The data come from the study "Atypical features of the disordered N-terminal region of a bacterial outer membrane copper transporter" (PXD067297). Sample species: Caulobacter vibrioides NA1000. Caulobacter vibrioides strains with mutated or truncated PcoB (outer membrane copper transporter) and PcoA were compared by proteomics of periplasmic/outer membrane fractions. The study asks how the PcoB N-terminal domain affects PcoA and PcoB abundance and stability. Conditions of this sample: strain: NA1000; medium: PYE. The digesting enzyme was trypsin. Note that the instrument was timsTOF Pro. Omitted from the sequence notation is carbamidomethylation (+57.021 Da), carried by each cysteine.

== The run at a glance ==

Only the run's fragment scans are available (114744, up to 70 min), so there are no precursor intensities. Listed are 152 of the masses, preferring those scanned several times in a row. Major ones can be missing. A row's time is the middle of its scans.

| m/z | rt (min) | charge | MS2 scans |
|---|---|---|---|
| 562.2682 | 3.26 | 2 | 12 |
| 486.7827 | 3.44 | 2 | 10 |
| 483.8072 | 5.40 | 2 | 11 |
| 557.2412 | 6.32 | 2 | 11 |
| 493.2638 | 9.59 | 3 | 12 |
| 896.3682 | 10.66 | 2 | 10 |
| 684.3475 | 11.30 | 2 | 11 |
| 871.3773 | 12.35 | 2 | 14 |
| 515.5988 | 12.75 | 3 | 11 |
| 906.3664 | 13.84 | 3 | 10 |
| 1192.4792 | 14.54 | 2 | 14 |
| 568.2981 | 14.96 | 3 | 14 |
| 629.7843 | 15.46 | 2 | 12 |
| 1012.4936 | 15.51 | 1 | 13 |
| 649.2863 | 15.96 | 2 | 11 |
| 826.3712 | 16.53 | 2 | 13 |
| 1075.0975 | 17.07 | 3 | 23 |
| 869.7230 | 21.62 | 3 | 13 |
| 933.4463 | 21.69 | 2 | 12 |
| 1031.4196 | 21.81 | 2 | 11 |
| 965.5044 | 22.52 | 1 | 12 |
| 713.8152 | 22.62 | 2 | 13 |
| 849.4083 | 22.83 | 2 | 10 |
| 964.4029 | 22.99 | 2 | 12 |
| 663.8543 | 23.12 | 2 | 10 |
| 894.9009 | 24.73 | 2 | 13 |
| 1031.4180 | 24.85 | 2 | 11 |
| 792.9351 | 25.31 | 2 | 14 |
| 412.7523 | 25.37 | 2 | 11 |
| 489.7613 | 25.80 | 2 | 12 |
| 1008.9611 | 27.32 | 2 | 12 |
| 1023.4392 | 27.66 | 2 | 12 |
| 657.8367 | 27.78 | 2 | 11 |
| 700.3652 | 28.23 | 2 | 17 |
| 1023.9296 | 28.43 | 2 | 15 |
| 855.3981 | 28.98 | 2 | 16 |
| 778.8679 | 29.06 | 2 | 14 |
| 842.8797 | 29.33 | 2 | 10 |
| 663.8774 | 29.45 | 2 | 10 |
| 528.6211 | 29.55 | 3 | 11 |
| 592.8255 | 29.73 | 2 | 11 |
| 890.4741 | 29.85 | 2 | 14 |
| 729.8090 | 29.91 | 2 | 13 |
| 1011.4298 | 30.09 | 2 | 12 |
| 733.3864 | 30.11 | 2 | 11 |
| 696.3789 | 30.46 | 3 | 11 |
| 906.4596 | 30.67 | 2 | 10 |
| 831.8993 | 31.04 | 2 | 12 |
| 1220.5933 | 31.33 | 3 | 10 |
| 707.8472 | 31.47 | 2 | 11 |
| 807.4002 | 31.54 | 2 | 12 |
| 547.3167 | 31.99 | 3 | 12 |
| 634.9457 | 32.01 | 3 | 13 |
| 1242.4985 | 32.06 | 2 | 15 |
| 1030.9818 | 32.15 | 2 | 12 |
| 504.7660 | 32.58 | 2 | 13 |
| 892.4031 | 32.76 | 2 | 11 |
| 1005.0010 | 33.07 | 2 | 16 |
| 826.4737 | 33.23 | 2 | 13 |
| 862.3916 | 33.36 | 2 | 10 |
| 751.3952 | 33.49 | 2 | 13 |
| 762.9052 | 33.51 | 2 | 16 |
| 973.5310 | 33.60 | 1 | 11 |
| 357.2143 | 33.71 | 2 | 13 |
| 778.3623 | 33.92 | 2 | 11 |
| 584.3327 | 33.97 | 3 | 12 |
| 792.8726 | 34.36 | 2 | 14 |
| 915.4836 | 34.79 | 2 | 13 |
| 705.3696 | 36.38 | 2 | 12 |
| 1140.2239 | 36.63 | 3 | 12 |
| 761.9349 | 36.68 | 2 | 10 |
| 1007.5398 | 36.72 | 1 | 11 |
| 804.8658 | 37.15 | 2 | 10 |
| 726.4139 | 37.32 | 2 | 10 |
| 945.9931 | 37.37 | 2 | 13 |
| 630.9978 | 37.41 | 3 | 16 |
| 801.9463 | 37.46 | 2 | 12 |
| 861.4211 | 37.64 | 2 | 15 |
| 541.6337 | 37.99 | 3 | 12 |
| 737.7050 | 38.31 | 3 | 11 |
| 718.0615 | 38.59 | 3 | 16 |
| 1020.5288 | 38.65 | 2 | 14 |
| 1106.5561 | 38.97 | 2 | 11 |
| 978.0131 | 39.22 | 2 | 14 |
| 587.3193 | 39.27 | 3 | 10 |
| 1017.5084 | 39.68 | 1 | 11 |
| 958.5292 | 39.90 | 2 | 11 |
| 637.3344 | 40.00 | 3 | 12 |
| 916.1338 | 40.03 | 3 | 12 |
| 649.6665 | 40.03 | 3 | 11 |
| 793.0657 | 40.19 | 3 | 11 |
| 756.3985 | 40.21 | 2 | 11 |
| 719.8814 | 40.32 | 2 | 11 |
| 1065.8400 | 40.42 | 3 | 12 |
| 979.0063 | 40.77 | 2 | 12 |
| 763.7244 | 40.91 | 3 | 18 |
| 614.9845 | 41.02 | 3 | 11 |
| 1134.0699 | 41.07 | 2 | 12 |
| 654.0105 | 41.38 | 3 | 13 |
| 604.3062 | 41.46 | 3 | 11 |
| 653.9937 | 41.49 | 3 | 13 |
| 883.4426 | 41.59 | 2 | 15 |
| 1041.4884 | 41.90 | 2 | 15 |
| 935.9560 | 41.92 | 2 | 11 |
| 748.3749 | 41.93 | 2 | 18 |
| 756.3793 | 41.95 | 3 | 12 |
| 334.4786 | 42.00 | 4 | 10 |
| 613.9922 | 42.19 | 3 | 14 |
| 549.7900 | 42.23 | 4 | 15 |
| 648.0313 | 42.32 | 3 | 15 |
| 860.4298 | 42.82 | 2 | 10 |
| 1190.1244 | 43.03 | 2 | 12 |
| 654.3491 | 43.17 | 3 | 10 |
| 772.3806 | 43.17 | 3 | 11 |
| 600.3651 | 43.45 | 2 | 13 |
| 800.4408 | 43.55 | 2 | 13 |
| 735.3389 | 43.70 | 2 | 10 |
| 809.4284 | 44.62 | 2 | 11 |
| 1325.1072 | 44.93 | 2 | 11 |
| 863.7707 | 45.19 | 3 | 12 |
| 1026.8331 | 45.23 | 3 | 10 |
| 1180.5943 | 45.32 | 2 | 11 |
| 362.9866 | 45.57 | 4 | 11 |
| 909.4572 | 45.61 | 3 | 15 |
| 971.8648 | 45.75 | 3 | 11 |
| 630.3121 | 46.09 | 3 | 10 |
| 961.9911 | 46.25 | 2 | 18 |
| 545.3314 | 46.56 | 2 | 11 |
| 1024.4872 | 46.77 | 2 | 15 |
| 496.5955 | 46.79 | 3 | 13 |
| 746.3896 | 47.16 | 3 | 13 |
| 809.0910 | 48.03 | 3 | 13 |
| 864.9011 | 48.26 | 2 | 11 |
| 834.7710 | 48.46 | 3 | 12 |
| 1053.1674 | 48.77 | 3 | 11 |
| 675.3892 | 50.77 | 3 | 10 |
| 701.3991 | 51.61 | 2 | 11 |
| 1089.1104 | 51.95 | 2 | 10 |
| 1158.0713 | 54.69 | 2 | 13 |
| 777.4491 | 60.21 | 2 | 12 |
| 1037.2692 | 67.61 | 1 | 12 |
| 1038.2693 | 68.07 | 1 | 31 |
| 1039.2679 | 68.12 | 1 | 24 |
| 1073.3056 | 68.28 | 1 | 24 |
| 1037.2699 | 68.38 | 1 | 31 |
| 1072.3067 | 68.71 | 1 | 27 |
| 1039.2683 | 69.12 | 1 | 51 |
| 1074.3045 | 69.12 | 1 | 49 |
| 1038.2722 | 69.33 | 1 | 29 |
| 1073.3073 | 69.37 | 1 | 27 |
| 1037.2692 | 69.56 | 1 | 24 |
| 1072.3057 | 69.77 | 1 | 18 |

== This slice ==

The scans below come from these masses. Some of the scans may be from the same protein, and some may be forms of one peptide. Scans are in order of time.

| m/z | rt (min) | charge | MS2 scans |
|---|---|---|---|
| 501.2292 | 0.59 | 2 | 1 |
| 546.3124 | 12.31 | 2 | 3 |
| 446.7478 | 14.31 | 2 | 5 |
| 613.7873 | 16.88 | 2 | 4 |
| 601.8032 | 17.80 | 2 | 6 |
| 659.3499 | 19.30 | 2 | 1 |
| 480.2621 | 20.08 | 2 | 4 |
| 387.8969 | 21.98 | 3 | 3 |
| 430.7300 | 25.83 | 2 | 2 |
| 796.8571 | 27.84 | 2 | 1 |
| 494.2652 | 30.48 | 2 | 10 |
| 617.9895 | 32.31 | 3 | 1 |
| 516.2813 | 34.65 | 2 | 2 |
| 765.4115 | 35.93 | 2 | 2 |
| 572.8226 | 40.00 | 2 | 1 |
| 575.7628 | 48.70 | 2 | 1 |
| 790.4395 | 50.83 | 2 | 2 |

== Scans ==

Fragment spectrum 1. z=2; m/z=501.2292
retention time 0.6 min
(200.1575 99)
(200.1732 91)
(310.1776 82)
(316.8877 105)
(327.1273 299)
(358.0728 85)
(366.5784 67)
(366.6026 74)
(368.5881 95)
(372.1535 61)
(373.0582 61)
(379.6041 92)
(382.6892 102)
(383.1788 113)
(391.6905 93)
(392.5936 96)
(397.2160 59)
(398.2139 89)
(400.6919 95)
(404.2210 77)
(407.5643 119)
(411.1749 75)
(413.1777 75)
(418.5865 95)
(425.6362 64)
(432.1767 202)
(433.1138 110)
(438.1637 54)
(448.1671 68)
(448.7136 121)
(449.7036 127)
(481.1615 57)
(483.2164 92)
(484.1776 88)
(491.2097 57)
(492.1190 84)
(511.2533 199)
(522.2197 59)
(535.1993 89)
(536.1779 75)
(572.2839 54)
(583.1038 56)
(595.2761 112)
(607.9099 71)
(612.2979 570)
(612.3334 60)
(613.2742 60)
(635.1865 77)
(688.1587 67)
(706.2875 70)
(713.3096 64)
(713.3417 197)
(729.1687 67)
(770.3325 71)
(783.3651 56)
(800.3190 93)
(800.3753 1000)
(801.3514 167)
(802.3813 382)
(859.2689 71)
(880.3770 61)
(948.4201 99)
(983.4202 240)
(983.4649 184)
Peptide candidates:
1) SNSTTNSYK, firm, 99%
Peak annotations: 310.1776 is y2, 372.1535 is b4-H2O, 391.6905 is y7-H2O²⁺, 397.2160 is y3, 400.6919 is y7²⁺, 448.7136 is y8-H2O²⁺, 491.2097 is b5, 511.2533 is y4, 595.2761 is y5-NH3, 612.2979 is y5, 713.3417 is y6, 783.3651 is y7-NH3, 800.3753 is y7

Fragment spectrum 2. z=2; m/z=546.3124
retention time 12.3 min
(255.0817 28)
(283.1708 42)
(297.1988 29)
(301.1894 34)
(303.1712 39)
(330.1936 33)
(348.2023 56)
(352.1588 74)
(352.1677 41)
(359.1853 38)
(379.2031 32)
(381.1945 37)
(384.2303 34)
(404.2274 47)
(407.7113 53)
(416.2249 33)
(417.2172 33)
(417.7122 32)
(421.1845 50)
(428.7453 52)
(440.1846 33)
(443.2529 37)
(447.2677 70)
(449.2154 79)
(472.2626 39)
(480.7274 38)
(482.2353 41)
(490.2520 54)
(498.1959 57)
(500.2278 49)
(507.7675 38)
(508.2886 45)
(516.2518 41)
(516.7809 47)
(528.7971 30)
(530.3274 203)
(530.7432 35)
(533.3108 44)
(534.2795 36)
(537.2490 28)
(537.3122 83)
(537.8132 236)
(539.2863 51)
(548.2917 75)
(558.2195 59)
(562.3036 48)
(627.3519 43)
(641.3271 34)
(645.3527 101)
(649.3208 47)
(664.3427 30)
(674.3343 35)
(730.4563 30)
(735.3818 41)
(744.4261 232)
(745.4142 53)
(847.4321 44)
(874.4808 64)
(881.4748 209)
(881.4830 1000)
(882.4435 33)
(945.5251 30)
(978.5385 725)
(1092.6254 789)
Peptide candidates:
1) IPHVDSPKAK, firm, 99%
Peak annotations: 330.1936 is b3-H2O, 348.2023 is b3, 352.1588 is internal HVD, 428.7453 is b8-H2O²⁺, 447.2677 is b4, 449.2154 is internal PHVD, 530.3274 is y5, 537.3122 is parent-H2O²⁺, 562.3036 is b5, 627.3519 is y6-H2O, 645.3527 is y6, 649.3208 is b6, 744.4261 is y7, 874.4808 is b8, 881.4830 is y8, 945.5251 is b9, 978.5385 is y9

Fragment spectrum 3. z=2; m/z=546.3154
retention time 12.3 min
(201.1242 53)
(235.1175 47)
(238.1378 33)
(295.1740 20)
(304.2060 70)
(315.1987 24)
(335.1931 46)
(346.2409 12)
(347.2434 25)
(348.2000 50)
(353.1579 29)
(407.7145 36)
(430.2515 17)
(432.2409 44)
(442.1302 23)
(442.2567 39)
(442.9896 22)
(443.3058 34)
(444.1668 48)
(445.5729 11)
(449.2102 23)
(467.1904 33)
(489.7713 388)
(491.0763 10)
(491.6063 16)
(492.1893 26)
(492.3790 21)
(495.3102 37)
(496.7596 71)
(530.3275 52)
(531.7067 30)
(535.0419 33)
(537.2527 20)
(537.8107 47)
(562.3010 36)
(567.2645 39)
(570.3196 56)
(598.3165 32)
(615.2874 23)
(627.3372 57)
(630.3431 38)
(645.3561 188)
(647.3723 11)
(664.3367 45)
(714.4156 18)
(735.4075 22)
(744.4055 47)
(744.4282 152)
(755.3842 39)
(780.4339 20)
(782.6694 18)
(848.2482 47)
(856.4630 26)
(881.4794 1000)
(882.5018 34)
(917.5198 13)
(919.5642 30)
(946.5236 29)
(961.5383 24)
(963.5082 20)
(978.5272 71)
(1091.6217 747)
The same precursor as scan 2 and at about the same time. Recurring here: scan 2's b3, b5, y5, y6, y7, y8 and y9.
Peptide candidates:
1) IPHVDSPKAK, firm, 99%
Peak annotations: 201.1242 is y2-NH3, 235.1175 is internal PH, 346.2409 is y3, 348.2000 is b3, 432.2409 is y8-H2O²⁺, 443.3058 is y4, 449.2102 is internal PHVD, 489.7713 is y9²⁺, 530.3275 is y5, 537.8107 is parent-NH3²⁺, 562.3010 is b5, 627.3372 is y6-H2O, 645.3561 is y6, 744.4282 is y7, 856.4630 is b8-H2O, 881.4794 is y8, 978.5272 is y9, 1091.6217 is parent

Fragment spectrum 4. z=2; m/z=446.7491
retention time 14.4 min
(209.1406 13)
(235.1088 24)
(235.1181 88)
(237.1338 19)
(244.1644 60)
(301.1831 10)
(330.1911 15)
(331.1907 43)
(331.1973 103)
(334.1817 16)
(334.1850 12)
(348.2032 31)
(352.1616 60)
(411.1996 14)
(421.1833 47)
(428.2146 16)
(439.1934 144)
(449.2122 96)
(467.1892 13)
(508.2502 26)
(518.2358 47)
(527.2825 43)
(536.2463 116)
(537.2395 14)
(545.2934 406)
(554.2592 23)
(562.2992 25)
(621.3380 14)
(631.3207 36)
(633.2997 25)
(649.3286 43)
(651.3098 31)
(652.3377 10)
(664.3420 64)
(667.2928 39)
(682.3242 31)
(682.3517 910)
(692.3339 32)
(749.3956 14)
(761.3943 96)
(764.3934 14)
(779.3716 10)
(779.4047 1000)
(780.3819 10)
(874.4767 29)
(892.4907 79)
Against scan 2, the neutral mass is about 199.13 Da lighter. The peaks in common include that scan's b3, b5 and b6. Moved by the same mass: scan 2's y5 to 331.1973 (y3 here), y7 to 545.2934 (y5 here), y8 to 682.3517 (y6 here), y9 to 779.4047 (y7 here).
Peptide candidates:
1) IPHVDSPK, firm, 99%
Peak annotations: 209.1406 is internal HV-CO, 235.1181 is internal PH, 237.1338 is internal HV, 244.1644 is y2, 330.1911 is b3-H2O, 331.1973 is y3, 334.1850 is internal PHV, 348.2032 is b3, 352.1616 is internal HVD, 428.2146 is y4-H2O, 439.1934 is internal HVDS, 449.2122 is internal PHVD, 527.2825 is y5-H2O, 536.2463 is internal PHVDS, 545.2934 is y5, 562.2992 is b5, 621.3380 is a6, 631.3207 is b6-H2O, 633.2997 is internal PHVDSP, 649.3286 is b6, 664.3420 is y6-H2O, 682.3517 is y6, 761.3943 is y7-H2O, 779.4047 is y7, 892.4907 is parent

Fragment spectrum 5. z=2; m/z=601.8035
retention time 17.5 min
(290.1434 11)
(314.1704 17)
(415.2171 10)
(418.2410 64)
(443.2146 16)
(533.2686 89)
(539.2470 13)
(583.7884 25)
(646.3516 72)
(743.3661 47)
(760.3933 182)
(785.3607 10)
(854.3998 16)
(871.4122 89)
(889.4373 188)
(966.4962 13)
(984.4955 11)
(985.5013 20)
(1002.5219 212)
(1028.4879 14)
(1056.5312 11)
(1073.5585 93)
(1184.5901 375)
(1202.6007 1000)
Peptide candidates:
1) EALENLDKDR, firm, 99%
Peak annotations: 290.1434 is y2, 314.1704 is b3, 415.2171 is a4, 418.2410 is y3, 443.2146 is b4, 533.2686 is y4, 539.2470 is b5-H2O, 646.3516 is y5, 743.3661 is y6-NH3, 760.3933 is y6, 785.3607 is b7, 889.4373 is y7, 985.5013 is y8-NH3, 1002.5219 is y8, 1028.4879 is b9, 1056.5312 is y9-NH3, 1073.5585 is y9, 1202.6007 is parent

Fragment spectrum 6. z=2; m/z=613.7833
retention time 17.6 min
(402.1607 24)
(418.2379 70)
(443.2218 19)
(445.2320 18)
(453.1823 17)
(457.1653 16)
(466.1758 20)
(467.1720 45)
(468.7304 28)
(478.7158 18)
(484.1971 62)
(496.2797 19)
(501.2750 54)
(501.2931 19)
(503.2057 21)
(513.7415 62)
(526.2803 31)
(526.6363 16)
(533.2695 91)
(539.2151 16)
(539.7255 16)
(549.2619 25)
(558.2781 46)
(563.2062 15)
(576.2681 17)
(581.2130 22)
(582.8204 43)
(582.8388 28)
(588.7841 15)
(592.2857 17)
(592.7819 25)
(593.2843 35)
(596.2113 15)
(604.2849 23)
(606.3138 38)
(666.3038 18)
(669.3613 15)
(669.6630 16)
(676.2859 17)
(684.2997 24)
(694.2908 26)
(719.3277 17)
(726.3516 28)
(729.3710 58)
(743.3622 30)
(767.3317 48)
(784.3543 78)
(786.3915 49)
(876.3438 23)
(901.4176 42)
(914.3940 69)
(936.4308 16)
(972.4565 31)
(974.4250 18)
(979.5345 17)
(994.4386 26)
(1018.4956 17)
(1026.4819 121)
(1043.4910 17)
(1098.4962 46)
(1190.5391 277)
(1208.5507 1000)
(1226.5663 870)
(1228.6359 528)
Peptide candidates:
1) EALENLDKDR + an aluminium ion in place of three protons (+23.958 Da) (site open), tentative, 40%
2) something else, tentative, 60%
Peak annotations: 418.2379 is y3, 467.1720 is b4, 513.7415 is y8²⁺, 533.2695 is y4, 549.2619 is y9²⁺, 563.2062 is b5-H2O, 581.2130 is b5, 666.3038 is a6, 676.2859 is b6-H2O, 694.2908 is b6, 743.3622 is y6-NH3, 1026.4819 is y8

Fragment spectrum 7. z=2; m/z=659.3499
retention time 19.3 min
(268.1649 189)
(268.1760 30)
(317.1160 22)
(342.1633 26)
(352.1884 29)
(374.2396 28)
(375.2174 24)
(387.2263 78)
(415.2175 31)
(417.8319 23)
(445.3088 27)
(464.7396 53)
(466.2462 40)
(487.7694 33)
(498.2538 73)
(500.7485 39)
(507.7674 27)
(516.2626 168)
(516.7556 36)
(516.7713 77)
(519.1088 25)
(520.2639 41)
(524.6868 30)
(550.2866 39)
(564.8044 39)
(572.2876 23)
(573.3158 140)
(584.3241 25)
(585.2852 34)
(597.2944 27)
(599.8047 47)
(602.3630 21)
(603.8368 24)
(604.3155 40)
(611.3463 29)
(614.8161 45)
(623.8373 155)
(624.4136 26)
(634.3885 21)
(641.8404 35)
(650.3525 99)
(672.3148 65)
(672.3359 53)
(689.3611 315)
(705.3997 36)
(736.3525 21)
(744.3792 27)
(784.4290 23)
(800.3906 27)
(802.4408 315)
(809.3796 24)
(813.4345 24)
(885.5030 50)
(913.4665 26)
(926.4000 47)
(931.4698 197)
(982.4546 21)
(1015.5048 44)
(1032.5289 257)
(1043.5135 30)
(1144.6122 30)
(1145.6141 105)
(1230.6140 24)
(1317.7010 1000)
Peptide candidates:
1) ATITEIDEAKAR, firm, 99%
Peak annotations: 268.1649 is b3-H2O, 387.2263 is b4, 466.2462 is y8²⁺, 498.2538 is b5-H2O, 507.7674 is y9-H2O²⁺, 516.2626 is b5, 516.7713 is y9²⁺, 564.8044 is y10-NH3²⁺, 572.2876 is b11²⁺, 573.3158 is y10²⁺, 611.3463 is b6-H2O, 623.8373 is y11²⁺, 650.3525 is parent-H2O²⁺, 672.3359 is y6-NH3, 689.3611 is y6, 744.3792 is b7, 784.4290 is y7-H2O, 802.4408 is y7, 913.4665 is y8-H2O, 931.4698 is y8, 1015.5048 is y9-NH3, 1032.5289 is y9, 1145.6141 is y10, 1317.7010 is parent

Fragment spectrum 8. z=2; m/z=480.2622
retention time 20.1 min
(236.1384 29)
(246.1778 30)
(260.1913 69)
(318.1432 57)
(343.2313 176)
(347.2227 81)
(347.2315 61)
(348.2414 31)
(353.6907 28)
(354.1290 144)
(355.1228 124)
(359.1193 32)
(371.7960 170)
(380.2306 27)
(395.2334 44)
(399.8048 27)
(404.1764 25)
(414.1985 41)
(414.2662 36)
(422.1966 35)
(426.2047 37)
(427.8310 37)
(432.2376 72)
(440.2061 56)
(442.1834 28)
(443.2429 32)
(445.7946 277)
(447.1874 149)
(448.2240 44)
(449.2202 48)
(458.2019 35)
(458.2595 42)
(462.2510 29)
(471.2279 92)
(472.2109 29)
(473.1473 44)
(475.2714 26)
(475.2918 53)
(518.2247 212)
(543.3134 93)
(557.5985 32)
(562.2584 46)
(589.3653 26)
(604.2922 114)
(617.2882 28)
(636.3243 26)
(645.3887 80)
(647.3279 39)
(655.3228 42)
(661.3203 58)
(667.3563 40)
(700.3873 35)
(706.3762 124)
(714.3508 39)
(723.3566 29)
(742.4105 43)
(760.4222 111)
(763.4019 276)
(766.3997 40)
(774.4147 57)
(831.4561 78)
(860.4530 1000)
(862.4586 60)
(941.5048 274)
Peptide candidates:
1) VPGYEAPVK, firm, 99%
Peak annotations: 236.1384 is b3-H2O, 246.1778 is y2, 318.1432 is internal PGY, 343.2313 is y3, 353.6907 is y6²⁺, 414.2662 is y4, 447.1874 is internal PGYE, 518.2247 is internal PGYEA, 543.3134 is y5, 617.2882 is b6, 706.3762 is y6, 714.3508 is b7, 763.4019 is y7, 860.4530 is y8

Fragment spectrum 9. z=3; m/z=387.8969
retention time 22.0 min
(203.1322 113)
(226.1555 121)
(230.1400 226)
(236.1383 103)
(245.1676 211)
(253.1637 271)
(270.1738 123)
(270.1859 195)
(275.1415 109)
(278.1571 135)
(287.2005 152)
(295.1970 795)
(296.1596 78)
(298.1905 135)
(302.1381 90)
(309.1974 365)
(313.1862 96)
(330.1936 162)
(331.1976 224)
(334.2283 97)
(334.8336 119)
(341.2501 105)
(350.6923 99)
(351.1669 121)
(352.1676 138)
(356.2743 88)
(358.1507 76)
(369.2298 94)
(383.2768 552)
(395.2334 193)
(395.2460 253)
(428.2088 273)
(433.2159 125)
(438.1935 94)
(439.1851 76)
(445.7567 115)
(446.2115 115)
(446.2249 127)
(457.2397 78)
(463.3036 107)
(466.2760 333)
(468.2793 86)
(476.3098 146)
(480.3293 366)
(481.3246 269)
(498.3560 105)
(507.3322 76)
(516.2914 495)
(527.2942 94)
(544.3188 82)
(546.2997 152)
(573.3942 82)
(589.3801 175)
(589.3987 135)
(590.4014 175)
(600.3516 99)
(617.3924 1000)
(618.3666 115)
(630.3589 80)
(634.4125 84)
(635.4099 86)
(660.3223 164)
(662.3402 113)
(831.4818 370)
Compared with scan 4, this peptide measures about 269.19 Da heavier. Shared peaks include that scan's y3. Shifted by that mass: scan 4's b3 to 617.3924 (b5 here), b5 to 831.4818 (b7 here).
Peptide candidates:
1) IRIPHVDSPK, firm, 98%
Peak annotations: 226.1555 is y2-H2O, 253.1637 is b2-NH3, 309.1974 is b5²⁺, 313.1862 is y3-H2O, 331.1976 is y3, 383.2768 is b3, 446.2249 is y4, 463.3036 is b4-NH3, 480.3293 is b4, 617.3924 is b5, 831.4818 is b7

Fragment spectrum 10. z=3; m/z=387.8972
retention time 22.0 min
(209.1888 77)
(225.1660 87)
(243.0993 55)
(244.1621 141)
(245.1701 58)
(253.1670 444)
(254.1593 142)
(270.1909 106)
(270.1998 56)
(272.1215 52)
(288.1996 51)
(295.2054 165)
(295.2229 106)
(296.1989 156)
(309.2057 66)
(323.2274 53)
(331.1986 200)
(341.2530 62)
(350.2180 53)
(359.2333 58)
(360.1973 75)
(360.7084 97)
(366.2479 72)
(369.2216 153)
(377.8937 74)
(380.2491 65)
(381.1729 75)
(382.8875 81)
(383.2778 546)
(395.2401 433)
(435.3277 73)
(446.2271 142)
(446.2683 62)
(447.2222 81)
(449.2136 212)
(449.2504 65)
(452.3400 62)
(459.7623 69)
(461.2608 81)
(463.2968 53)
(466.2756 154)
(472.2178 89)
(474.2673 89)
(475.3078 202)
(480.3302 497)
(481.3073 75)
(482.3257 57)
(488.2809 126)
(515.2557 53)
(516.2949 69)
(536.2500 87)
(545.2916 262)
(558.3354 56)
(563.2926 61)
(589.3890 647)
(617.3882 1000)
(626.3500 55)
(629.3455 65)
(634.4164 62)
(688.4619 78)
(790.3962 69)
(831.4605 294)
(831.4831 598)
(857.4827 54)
Same precursor as scan 9 and at about the same time. Recurring here: scan 9's b3, b4, b5, b7, y3 and y4.
Peptide candidates:
1) IRIPHVDSPK, firm, 99%
Peak annotations: 244.1621 is y2, 253.1670 is b2-NH3, 270.1909 is b2, 331.1986 is y3, 350.2180 is b6-NH3²⁺, 366.2479 is b3-NH3, 383.2778 is b3, 446.2271 is y4, 449.2136 is internal PHVD, 459.7623 is b8²⁺, 463.2968 is b4-NH3, 480.3302 is b4, 536.2500 is internal PHVDS, 545.2916 is y5, 617.3882 is b5, 831.4831 is b7

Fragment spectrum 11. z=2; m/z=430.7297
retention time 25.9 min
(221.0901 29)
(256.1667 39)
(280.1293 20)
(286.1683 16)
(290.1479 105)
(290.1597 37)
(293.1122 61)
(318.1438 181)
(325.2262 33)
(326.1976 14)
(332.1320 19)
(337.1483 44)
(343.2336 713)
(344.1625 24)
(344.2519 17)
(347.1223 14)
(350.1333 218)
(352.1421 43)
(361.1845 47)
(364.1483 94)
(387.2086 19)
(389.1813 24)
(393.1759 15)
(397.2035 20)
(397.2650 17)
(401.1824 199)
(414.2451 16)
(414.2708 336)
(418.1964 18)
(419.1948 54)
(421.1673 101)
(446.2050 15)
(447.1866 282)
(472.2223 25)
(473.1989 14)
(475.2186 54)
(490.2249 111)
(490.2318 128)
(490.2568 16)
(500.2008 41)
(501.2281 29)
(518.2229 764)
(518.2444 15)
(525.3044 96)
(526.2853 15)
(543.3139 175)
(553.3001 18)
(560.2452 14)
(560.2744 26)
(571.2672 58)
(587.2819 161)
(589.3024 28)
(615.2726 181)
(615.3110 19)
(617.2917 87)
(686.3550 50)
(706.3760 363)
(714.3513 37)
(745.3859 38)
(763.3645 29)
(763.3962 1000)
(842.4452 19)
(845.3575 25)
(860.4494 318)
Relative to scan 8, this peptide measures about 99.07 Da lighter. The peaks in common include that scan's y3, y4, y5, y6 and y7. Shifted by that mass: scan 8's b6 to 518.2229 (b5 here), b7 to 615.2726 (b6 here).
Peptide candidates:
1) PGYEAPVK, firm, 99%
Peak annotations: 221.0901 is internal GY, 290.1479 is a3, 293.1122 is internal YE, 318.1438 is b3, 343.2336 is y3, 350.1333 is internal GYE, 364.1483 is internal YEA, 414.2708 is y4, 419.1948 is a4, 447.1866 is b4, 490.2318 is a5, 518.2229 is b5, 525.3044 is y5-H2O, 526.2853 is y5-NH3, 543.3139 is y5, 587.2819 is a6, 615.2726 is b6, 706.3760 is y6, 714.3513 is b7, 745.3859 is y7-H2O, 763.3962 is y7, 860.4494 is parent

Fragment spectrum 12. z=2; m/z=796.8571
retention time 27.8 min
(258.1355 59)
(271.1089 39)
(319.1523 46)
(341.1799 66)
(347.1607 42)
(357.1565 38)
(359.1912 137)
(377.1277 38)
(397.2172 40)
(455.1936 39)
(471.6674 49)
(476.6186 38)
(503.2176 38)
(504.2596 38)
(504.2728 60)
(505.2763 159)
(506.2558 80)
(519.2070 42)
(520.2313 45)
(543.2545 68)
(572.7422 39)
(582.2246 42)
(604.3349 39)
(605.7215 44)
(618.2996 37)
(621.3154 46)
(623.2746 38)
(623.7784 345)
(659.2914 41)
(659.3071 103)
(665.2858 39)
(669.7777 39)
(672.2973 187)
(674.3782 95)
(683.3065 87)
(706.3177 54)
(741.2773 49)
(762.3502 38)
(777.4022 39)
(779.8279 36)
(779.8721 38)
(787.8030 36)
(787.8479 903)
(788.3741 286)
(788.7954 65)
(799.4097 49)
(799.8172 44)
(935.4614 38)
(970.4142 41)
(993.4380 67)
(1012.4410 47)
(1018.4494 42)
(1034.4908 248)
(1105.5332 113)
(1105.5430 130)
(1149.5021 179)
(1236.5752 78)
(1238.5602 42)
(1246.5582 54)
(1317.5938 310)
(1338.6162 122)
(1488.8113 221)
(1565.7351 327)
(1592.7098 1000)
Peptide candidates:
1) QFAPHEDFDAYPR, good, 90%
Peak annotations: 623.7784 is y10²⁺, 659.2914 is y11²⁺, 787.8479 is parent-H2O²⁺, 1012.4410 is y8, 1149.5021 is y9, 1246.5582 is y10, 1317.5938 is y11, 1592.7098 is parent

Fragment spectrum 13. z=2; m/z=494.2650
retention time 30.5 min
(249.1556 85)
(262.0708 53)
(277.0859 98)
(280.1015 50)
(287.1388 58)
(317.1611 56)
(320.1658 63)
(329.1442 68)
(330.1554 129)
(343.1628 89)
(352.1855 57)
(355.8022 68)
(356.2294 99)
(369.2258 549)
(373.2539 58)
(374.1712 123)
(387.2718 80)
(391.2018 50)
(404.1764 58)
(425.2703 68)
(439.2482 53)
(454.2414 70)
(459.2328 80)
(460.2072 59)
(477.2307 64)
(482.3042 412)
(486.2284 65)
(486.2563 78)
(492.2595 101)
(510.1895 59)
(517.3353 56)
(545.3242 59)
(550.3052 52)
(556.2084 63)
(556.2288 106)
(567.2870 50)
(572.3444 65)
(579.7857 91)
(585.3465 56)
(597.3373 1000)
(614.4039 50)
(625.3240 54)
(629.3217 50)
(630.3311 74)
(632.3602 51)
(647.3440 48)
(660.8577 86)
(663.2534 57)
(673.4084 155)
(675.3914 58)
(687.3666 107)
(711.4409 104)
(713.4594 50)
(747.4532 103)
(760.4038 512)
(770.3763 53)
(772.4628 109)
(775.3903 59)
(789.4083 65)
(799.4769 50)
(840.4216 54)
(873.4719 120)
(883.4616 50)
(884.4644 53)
Peptide candidates:
1) NLYDLPPR, firm, 99%
Peak annotations: 369.2258 is y3, 374.1712 is b3-NH3, 391.2018 is b3, 482.3042 is y4, 597.3373 is y5, 760.4038 is y6, 873.4719 is y7

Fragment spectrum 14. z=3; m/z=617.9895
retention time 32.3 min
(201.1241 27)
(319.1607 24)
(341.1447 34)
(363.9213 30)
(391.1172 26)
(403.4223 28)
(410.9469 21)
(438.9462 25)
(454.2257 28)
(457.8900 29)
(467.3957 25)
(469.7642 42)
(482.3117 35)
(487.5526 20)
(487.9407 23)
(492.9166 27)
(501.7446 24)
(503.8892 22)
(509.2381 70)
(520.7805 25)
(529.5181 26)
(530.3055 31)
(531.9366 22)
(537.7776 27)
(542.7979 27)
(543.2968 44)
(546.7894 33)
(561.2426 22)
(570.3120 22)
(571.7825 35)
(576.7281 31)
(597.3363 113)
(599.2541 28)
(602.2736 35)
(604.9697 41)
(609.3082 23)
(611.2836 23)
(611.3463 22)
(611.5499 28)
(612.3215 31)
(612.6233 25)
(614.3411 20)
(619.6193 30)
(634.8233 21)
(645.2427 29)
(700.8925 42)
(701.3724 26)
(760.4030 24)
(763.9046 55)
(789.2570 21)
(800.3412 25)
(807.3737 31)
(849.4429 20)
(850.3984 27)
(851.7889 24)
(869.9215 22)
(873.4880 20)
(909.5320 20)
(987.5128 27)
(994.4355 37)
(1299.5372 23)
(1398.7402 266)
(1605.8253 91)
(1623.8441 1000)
Compared with scan 13, this peptide measures about 864.43 Da heavier. Shared peaks include that scan's y4, y5, y6 and y7.
Peptide candidates:
1) IDPGAPADKNLYDLPPR, firm, 99%
Peak annotations: 201.1241 is a2, 341.1447 is internal DPGA, 454.2257 is b5, 482.3117 is y4, 509.2381 is internal PGAPAD, 537.7776 is b11-H2O²⁺, 546.7894 is b11²⁺, 597.3363 is y5, 612.3215 is parent-NH3³⁺, 760.4030 is y6, 763.9046 is y14²⁺, 873.4880 is y7, 987.5128 is y8, 1398.7402 is y12, 1605.8253 is y15-H2O, 1623.8441 is y15

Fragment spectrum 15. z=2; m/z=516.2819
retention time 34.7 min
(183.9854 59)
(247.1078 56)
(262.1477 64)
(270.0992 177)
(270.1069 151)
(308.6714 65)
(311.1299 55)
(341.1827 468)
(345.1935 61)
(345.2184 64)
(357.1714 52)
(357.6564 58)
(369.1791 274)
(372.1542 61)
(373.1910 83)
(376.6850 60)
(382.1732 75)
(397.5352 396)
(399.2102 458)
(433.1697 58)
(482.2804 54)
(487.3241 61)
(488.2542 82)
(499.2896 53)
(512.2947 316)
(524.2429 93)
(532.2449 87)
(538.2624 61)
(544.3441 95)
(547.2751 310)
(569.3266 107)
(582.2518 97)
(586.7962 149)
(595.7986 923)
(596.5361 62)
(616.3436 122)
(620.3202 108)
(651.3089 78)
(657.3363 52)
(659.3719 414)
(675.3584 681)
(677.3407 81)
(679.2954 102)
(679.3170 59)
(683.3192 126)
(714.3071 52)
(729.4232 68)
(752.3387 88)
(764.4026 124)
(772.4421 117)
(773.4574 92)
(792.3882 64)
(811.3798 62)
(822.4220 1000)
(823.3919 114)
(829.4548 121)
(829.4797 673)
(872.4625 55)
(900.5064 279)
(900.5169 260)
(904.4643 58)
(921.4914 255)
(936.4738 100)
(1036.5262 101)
Peptide candidates:
1) MAGLDGIINK, firm, 99%
Peak annotations: 345.1935 is a4, 373.1910 is b4, 487.3241 is y4, 544.3441 is y5, 659.3719 is y6, 829.4797 is y8, 900.5169 is y9

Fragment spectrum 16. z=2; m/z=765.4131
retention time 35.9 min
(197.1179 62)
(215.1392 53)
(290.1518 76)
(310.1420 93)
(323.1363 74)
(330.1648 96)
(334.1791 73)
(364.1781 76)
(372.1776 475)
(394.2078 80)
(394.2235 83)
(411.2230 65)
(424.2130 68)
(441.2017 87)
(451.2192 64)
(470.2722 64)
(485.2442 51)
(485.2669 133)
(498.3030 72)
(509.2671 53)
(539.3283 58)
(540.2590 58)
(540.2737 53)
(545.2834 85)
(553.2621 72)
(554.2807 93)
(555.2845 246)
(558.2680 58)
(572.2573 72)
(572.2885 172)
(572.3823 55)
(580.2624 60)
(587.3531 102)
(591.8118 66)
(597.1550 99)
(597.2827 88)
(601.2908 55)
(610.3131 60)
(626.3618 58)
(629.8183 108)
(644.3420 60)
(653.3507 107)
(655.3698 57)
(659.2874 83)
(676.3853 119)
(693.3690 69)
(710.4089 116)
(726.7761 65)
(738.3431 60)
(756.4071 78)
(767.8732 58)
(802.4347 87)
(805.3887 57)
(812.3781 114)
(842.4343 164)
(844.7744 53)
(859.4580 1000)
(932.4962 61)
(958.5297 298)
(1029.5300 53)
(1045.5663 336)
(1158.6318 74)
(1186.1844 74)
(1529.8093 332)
Peptide candidates:
1) LEELSVGQSAELVR, firm, 99%
Peak annotations: 215.1392 is a2, 330.1648 is internal ELS, 372.1776 is b3, 485.2669 is b4, 498.3030 is y4-H2O, 554.2807 is b5-H2O, 572.2885 is b5, 587.3531 is y5, 644.3420 is y12²⁺, 653.3507 is b6-H2O, 756.4071 is parent-H2O²⁺, 802.4347 is y7, 842.4343 is y8-NH3, 859.4580 is y8, 958.5297 is y9, 1045.5663 is y10, 1158.6318 is y11, 1529.8093 is parent

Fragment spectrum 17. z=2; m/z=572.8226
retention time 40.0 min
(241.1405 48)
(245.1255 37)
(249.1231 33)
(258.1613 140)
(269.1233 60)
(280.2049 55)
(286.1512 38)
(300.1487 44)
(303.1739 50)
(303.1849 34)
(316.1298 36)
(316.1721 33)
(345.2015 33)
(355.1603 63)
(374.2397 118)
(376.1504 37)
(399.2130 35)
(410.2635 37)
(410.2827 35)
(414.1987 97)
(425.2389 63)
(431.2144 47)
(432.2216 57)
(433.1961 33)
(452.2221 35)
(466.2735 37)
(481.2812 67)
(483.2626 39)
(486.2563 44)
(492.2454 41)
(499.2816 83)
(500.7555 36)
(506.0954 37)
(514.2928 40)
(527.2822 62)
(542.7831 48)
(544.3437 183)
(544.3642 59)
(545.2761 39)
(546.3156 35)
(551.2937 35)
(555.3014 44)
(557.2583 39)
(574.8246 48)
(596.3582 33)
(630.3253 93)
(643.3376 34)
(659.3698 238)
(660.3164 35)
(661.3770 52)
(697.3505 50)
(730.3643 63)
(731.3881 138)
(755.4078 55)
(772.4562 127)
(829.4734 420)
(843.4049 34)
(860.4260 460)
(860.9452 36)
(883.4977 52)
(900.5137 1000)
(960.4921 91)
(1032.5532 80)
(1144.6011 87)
Against scan 15, the neutral mass is about 113.08 Da heavier. Shared peaks include scan 15's y5, y6, y8 and y9.
Peptide candidates:
1) LMAGLDGIINK, firm, 99%
Peak annotations: 316.1721 is b3, 374.2397 is y3, 544.3437 is y5, 659.3698 is y6, 772.4562 is y7, 829.4734 is y8, 883.4977 is y9-NH3, 900.5137 is y9

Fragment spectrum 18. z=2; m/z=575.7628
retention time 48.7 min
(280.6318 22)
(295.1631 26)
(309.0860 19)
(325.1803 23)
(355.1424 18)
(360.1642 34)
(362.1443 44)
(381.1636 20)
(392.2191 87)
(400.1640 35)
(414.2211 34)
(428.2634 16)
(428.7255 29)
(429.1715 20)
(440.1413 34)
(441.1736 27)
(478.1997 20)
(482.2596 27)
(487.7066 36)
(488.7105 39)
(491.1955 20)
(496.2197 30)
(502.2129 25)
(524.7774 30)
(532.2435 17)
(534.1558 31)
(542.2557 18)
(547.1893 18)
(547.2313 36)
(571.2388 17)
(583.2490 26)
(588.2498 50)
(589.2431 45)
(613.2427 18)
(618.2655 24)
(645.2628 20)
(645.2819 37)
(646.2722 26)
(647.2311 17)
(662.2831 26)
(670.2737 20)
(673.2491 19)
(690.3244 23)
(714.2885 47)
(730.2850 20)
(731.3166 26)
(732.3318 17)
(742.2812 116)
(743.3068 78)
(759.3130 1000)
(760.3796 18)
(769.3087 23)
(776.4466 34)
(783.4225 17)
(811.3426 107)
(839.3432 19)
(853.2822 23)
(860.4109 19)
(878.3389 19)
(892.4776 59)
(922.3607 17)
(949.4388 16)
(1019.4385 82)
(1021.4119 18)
Peptide candidates:
1) FPDPMGNPYL, good, 95%
Peak annotations: 295.1631 is y2, 392.2191 is y3, 400.1640 is internal PMGN, 588.2498 is b5, 645.2628 is b6, 731.3166 is a7, 742.2812 is b7-NH3, 759.3130 is b7, 839.3432 is b8-NH3, 1019.4385 is b9

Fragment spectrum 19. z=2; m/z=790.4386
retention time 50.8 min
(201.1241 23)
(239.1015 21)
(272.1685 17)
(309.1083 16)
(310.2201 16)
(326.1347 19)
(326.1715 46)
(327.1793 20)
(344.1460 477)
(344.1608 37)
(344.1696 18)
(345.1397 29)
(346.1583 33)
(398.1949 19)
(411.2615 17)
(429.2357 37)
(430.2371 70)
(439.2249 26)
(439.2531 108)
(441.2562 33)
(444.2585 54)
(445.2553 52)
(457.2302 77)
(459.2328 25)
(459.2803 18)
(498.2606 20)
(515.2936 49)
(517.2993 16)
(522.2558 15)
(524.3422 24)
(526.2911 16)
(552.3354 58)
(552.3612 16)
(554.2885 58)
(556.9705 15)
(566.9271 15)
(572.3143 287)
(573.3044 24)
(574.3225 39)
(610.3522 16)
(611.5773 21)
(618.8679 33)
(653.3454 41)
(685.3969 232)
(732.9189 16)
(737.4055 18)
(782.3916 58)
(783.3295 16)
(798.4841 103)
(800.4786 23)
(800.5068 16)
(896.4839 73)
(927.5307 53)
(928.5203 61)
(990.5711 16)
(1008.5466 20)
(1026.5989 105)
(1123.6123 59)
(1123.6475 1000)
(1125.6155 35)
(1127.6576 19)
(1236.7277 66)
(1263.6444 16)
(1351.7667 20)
Peptide candidates:
1) DLDIPVEIIGAPTAR, firm, 99%
Peak annotations: 201.1241 is a2, 326.1347 is b3-H2O, 326.1715 is internal DIP, 344.1460 is b3, 429.2357 is a4, 439.2249 is b4-H2O, 439.2531 is internal LDIP, 444.2585 is y4, 457.2302 is b4, 498.2606 is y5-NH3, 515.2936 is y5, 526.2911 is a5, 552.3354 is internal PVEII, 554.2885 is b5, 572.3143 is y6, 610.3522 is y12-NH3²⁺, 618.8679 is y12²⁺, 653.3454 is b6, 685.3969 is y7, 732.9189 is y14²⁺, 782.3916 is b7, 798.4841 is y8, 927.5307 is y9, 1008.5466 is b9, 1026.5989 is y10, 1123.6475 is y11, 1236.7277 is y12, 1351.7667 is y13

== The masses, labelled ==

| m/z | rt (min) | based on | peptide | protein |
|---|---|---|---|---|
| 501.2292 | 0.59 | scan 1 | SNSTTNSYK | glnA |
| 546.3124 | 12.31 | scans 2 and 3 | IPHVDSPKAK | glnA |
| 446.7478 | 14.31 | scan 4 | IPHVDSPK | glnA |
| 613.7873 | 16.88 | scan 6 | EALENLDKDR with an aluminium ion in place of three protons (+23.958 Da) (unlocalised) (only a guess) | glnA, if the peptide is right |
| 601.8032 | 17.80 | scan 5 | EALENLDKDR | glnA |
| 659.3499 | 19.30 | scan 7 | ATITEIDEAKAR | 3-hydroxybutyryl-CoA dehydratase (A0A0H3C6G7) |
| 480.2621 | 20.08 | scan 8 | VPGYEAPVK | glnA |
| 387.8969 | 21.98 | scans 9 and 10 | IRIPHVDSPK | glnA |
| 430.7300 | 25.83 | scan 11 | PGYEAPVK | glnA |
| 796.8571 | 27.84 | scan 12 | QFAPHEDFDAYPR | panC |
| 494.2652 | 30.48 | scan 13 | NLYDLPPR | glnA |
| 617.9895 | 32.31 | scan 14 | IDPGAPADKNLYDLPPR | glnA |
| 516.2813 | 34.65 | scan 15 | MAGLDGIINK | glnA |
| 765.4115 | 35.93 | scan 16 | LEELSVGQSAELVR | 3-hydroxybutyryl-CoA dehydratase (A0A0H3C6G7) |
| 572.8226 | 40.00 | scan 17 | LMAGLDGIINK | glnA |
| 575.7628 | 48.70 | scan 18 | FPDPMGNPYL | glnA |
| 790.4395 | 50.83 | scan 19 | DLDIPVEIIGAPTAR | panC |

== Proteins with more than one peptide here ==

- Scans 1, 2, 3, 4, 5, 8, 9, 10, 11, 13, 14, 15, 17 and 18: 12 peptides of Glutamine synthetase (glnA, A0A0H3C9D7). These scans cover residues 313-321, 324-332, 344-355, 361-370, 376-403 and 417-426 of its 469 residues. Scan 6 may belong here too.
- Scans 7 and 16: 2 peptides of 3-hydroxybutyryl-CoA dehydratase (CCNA_00741, A0A0H3C6G7). These scans cover residues 7-20 and 102-113 of its 141 residues.
- Scans 12 and 19: 2 peptides of Pantothenate synthetase (panC, Q9A6C8). These scans cover residues 64-76 and 166-180 of its 285 residues.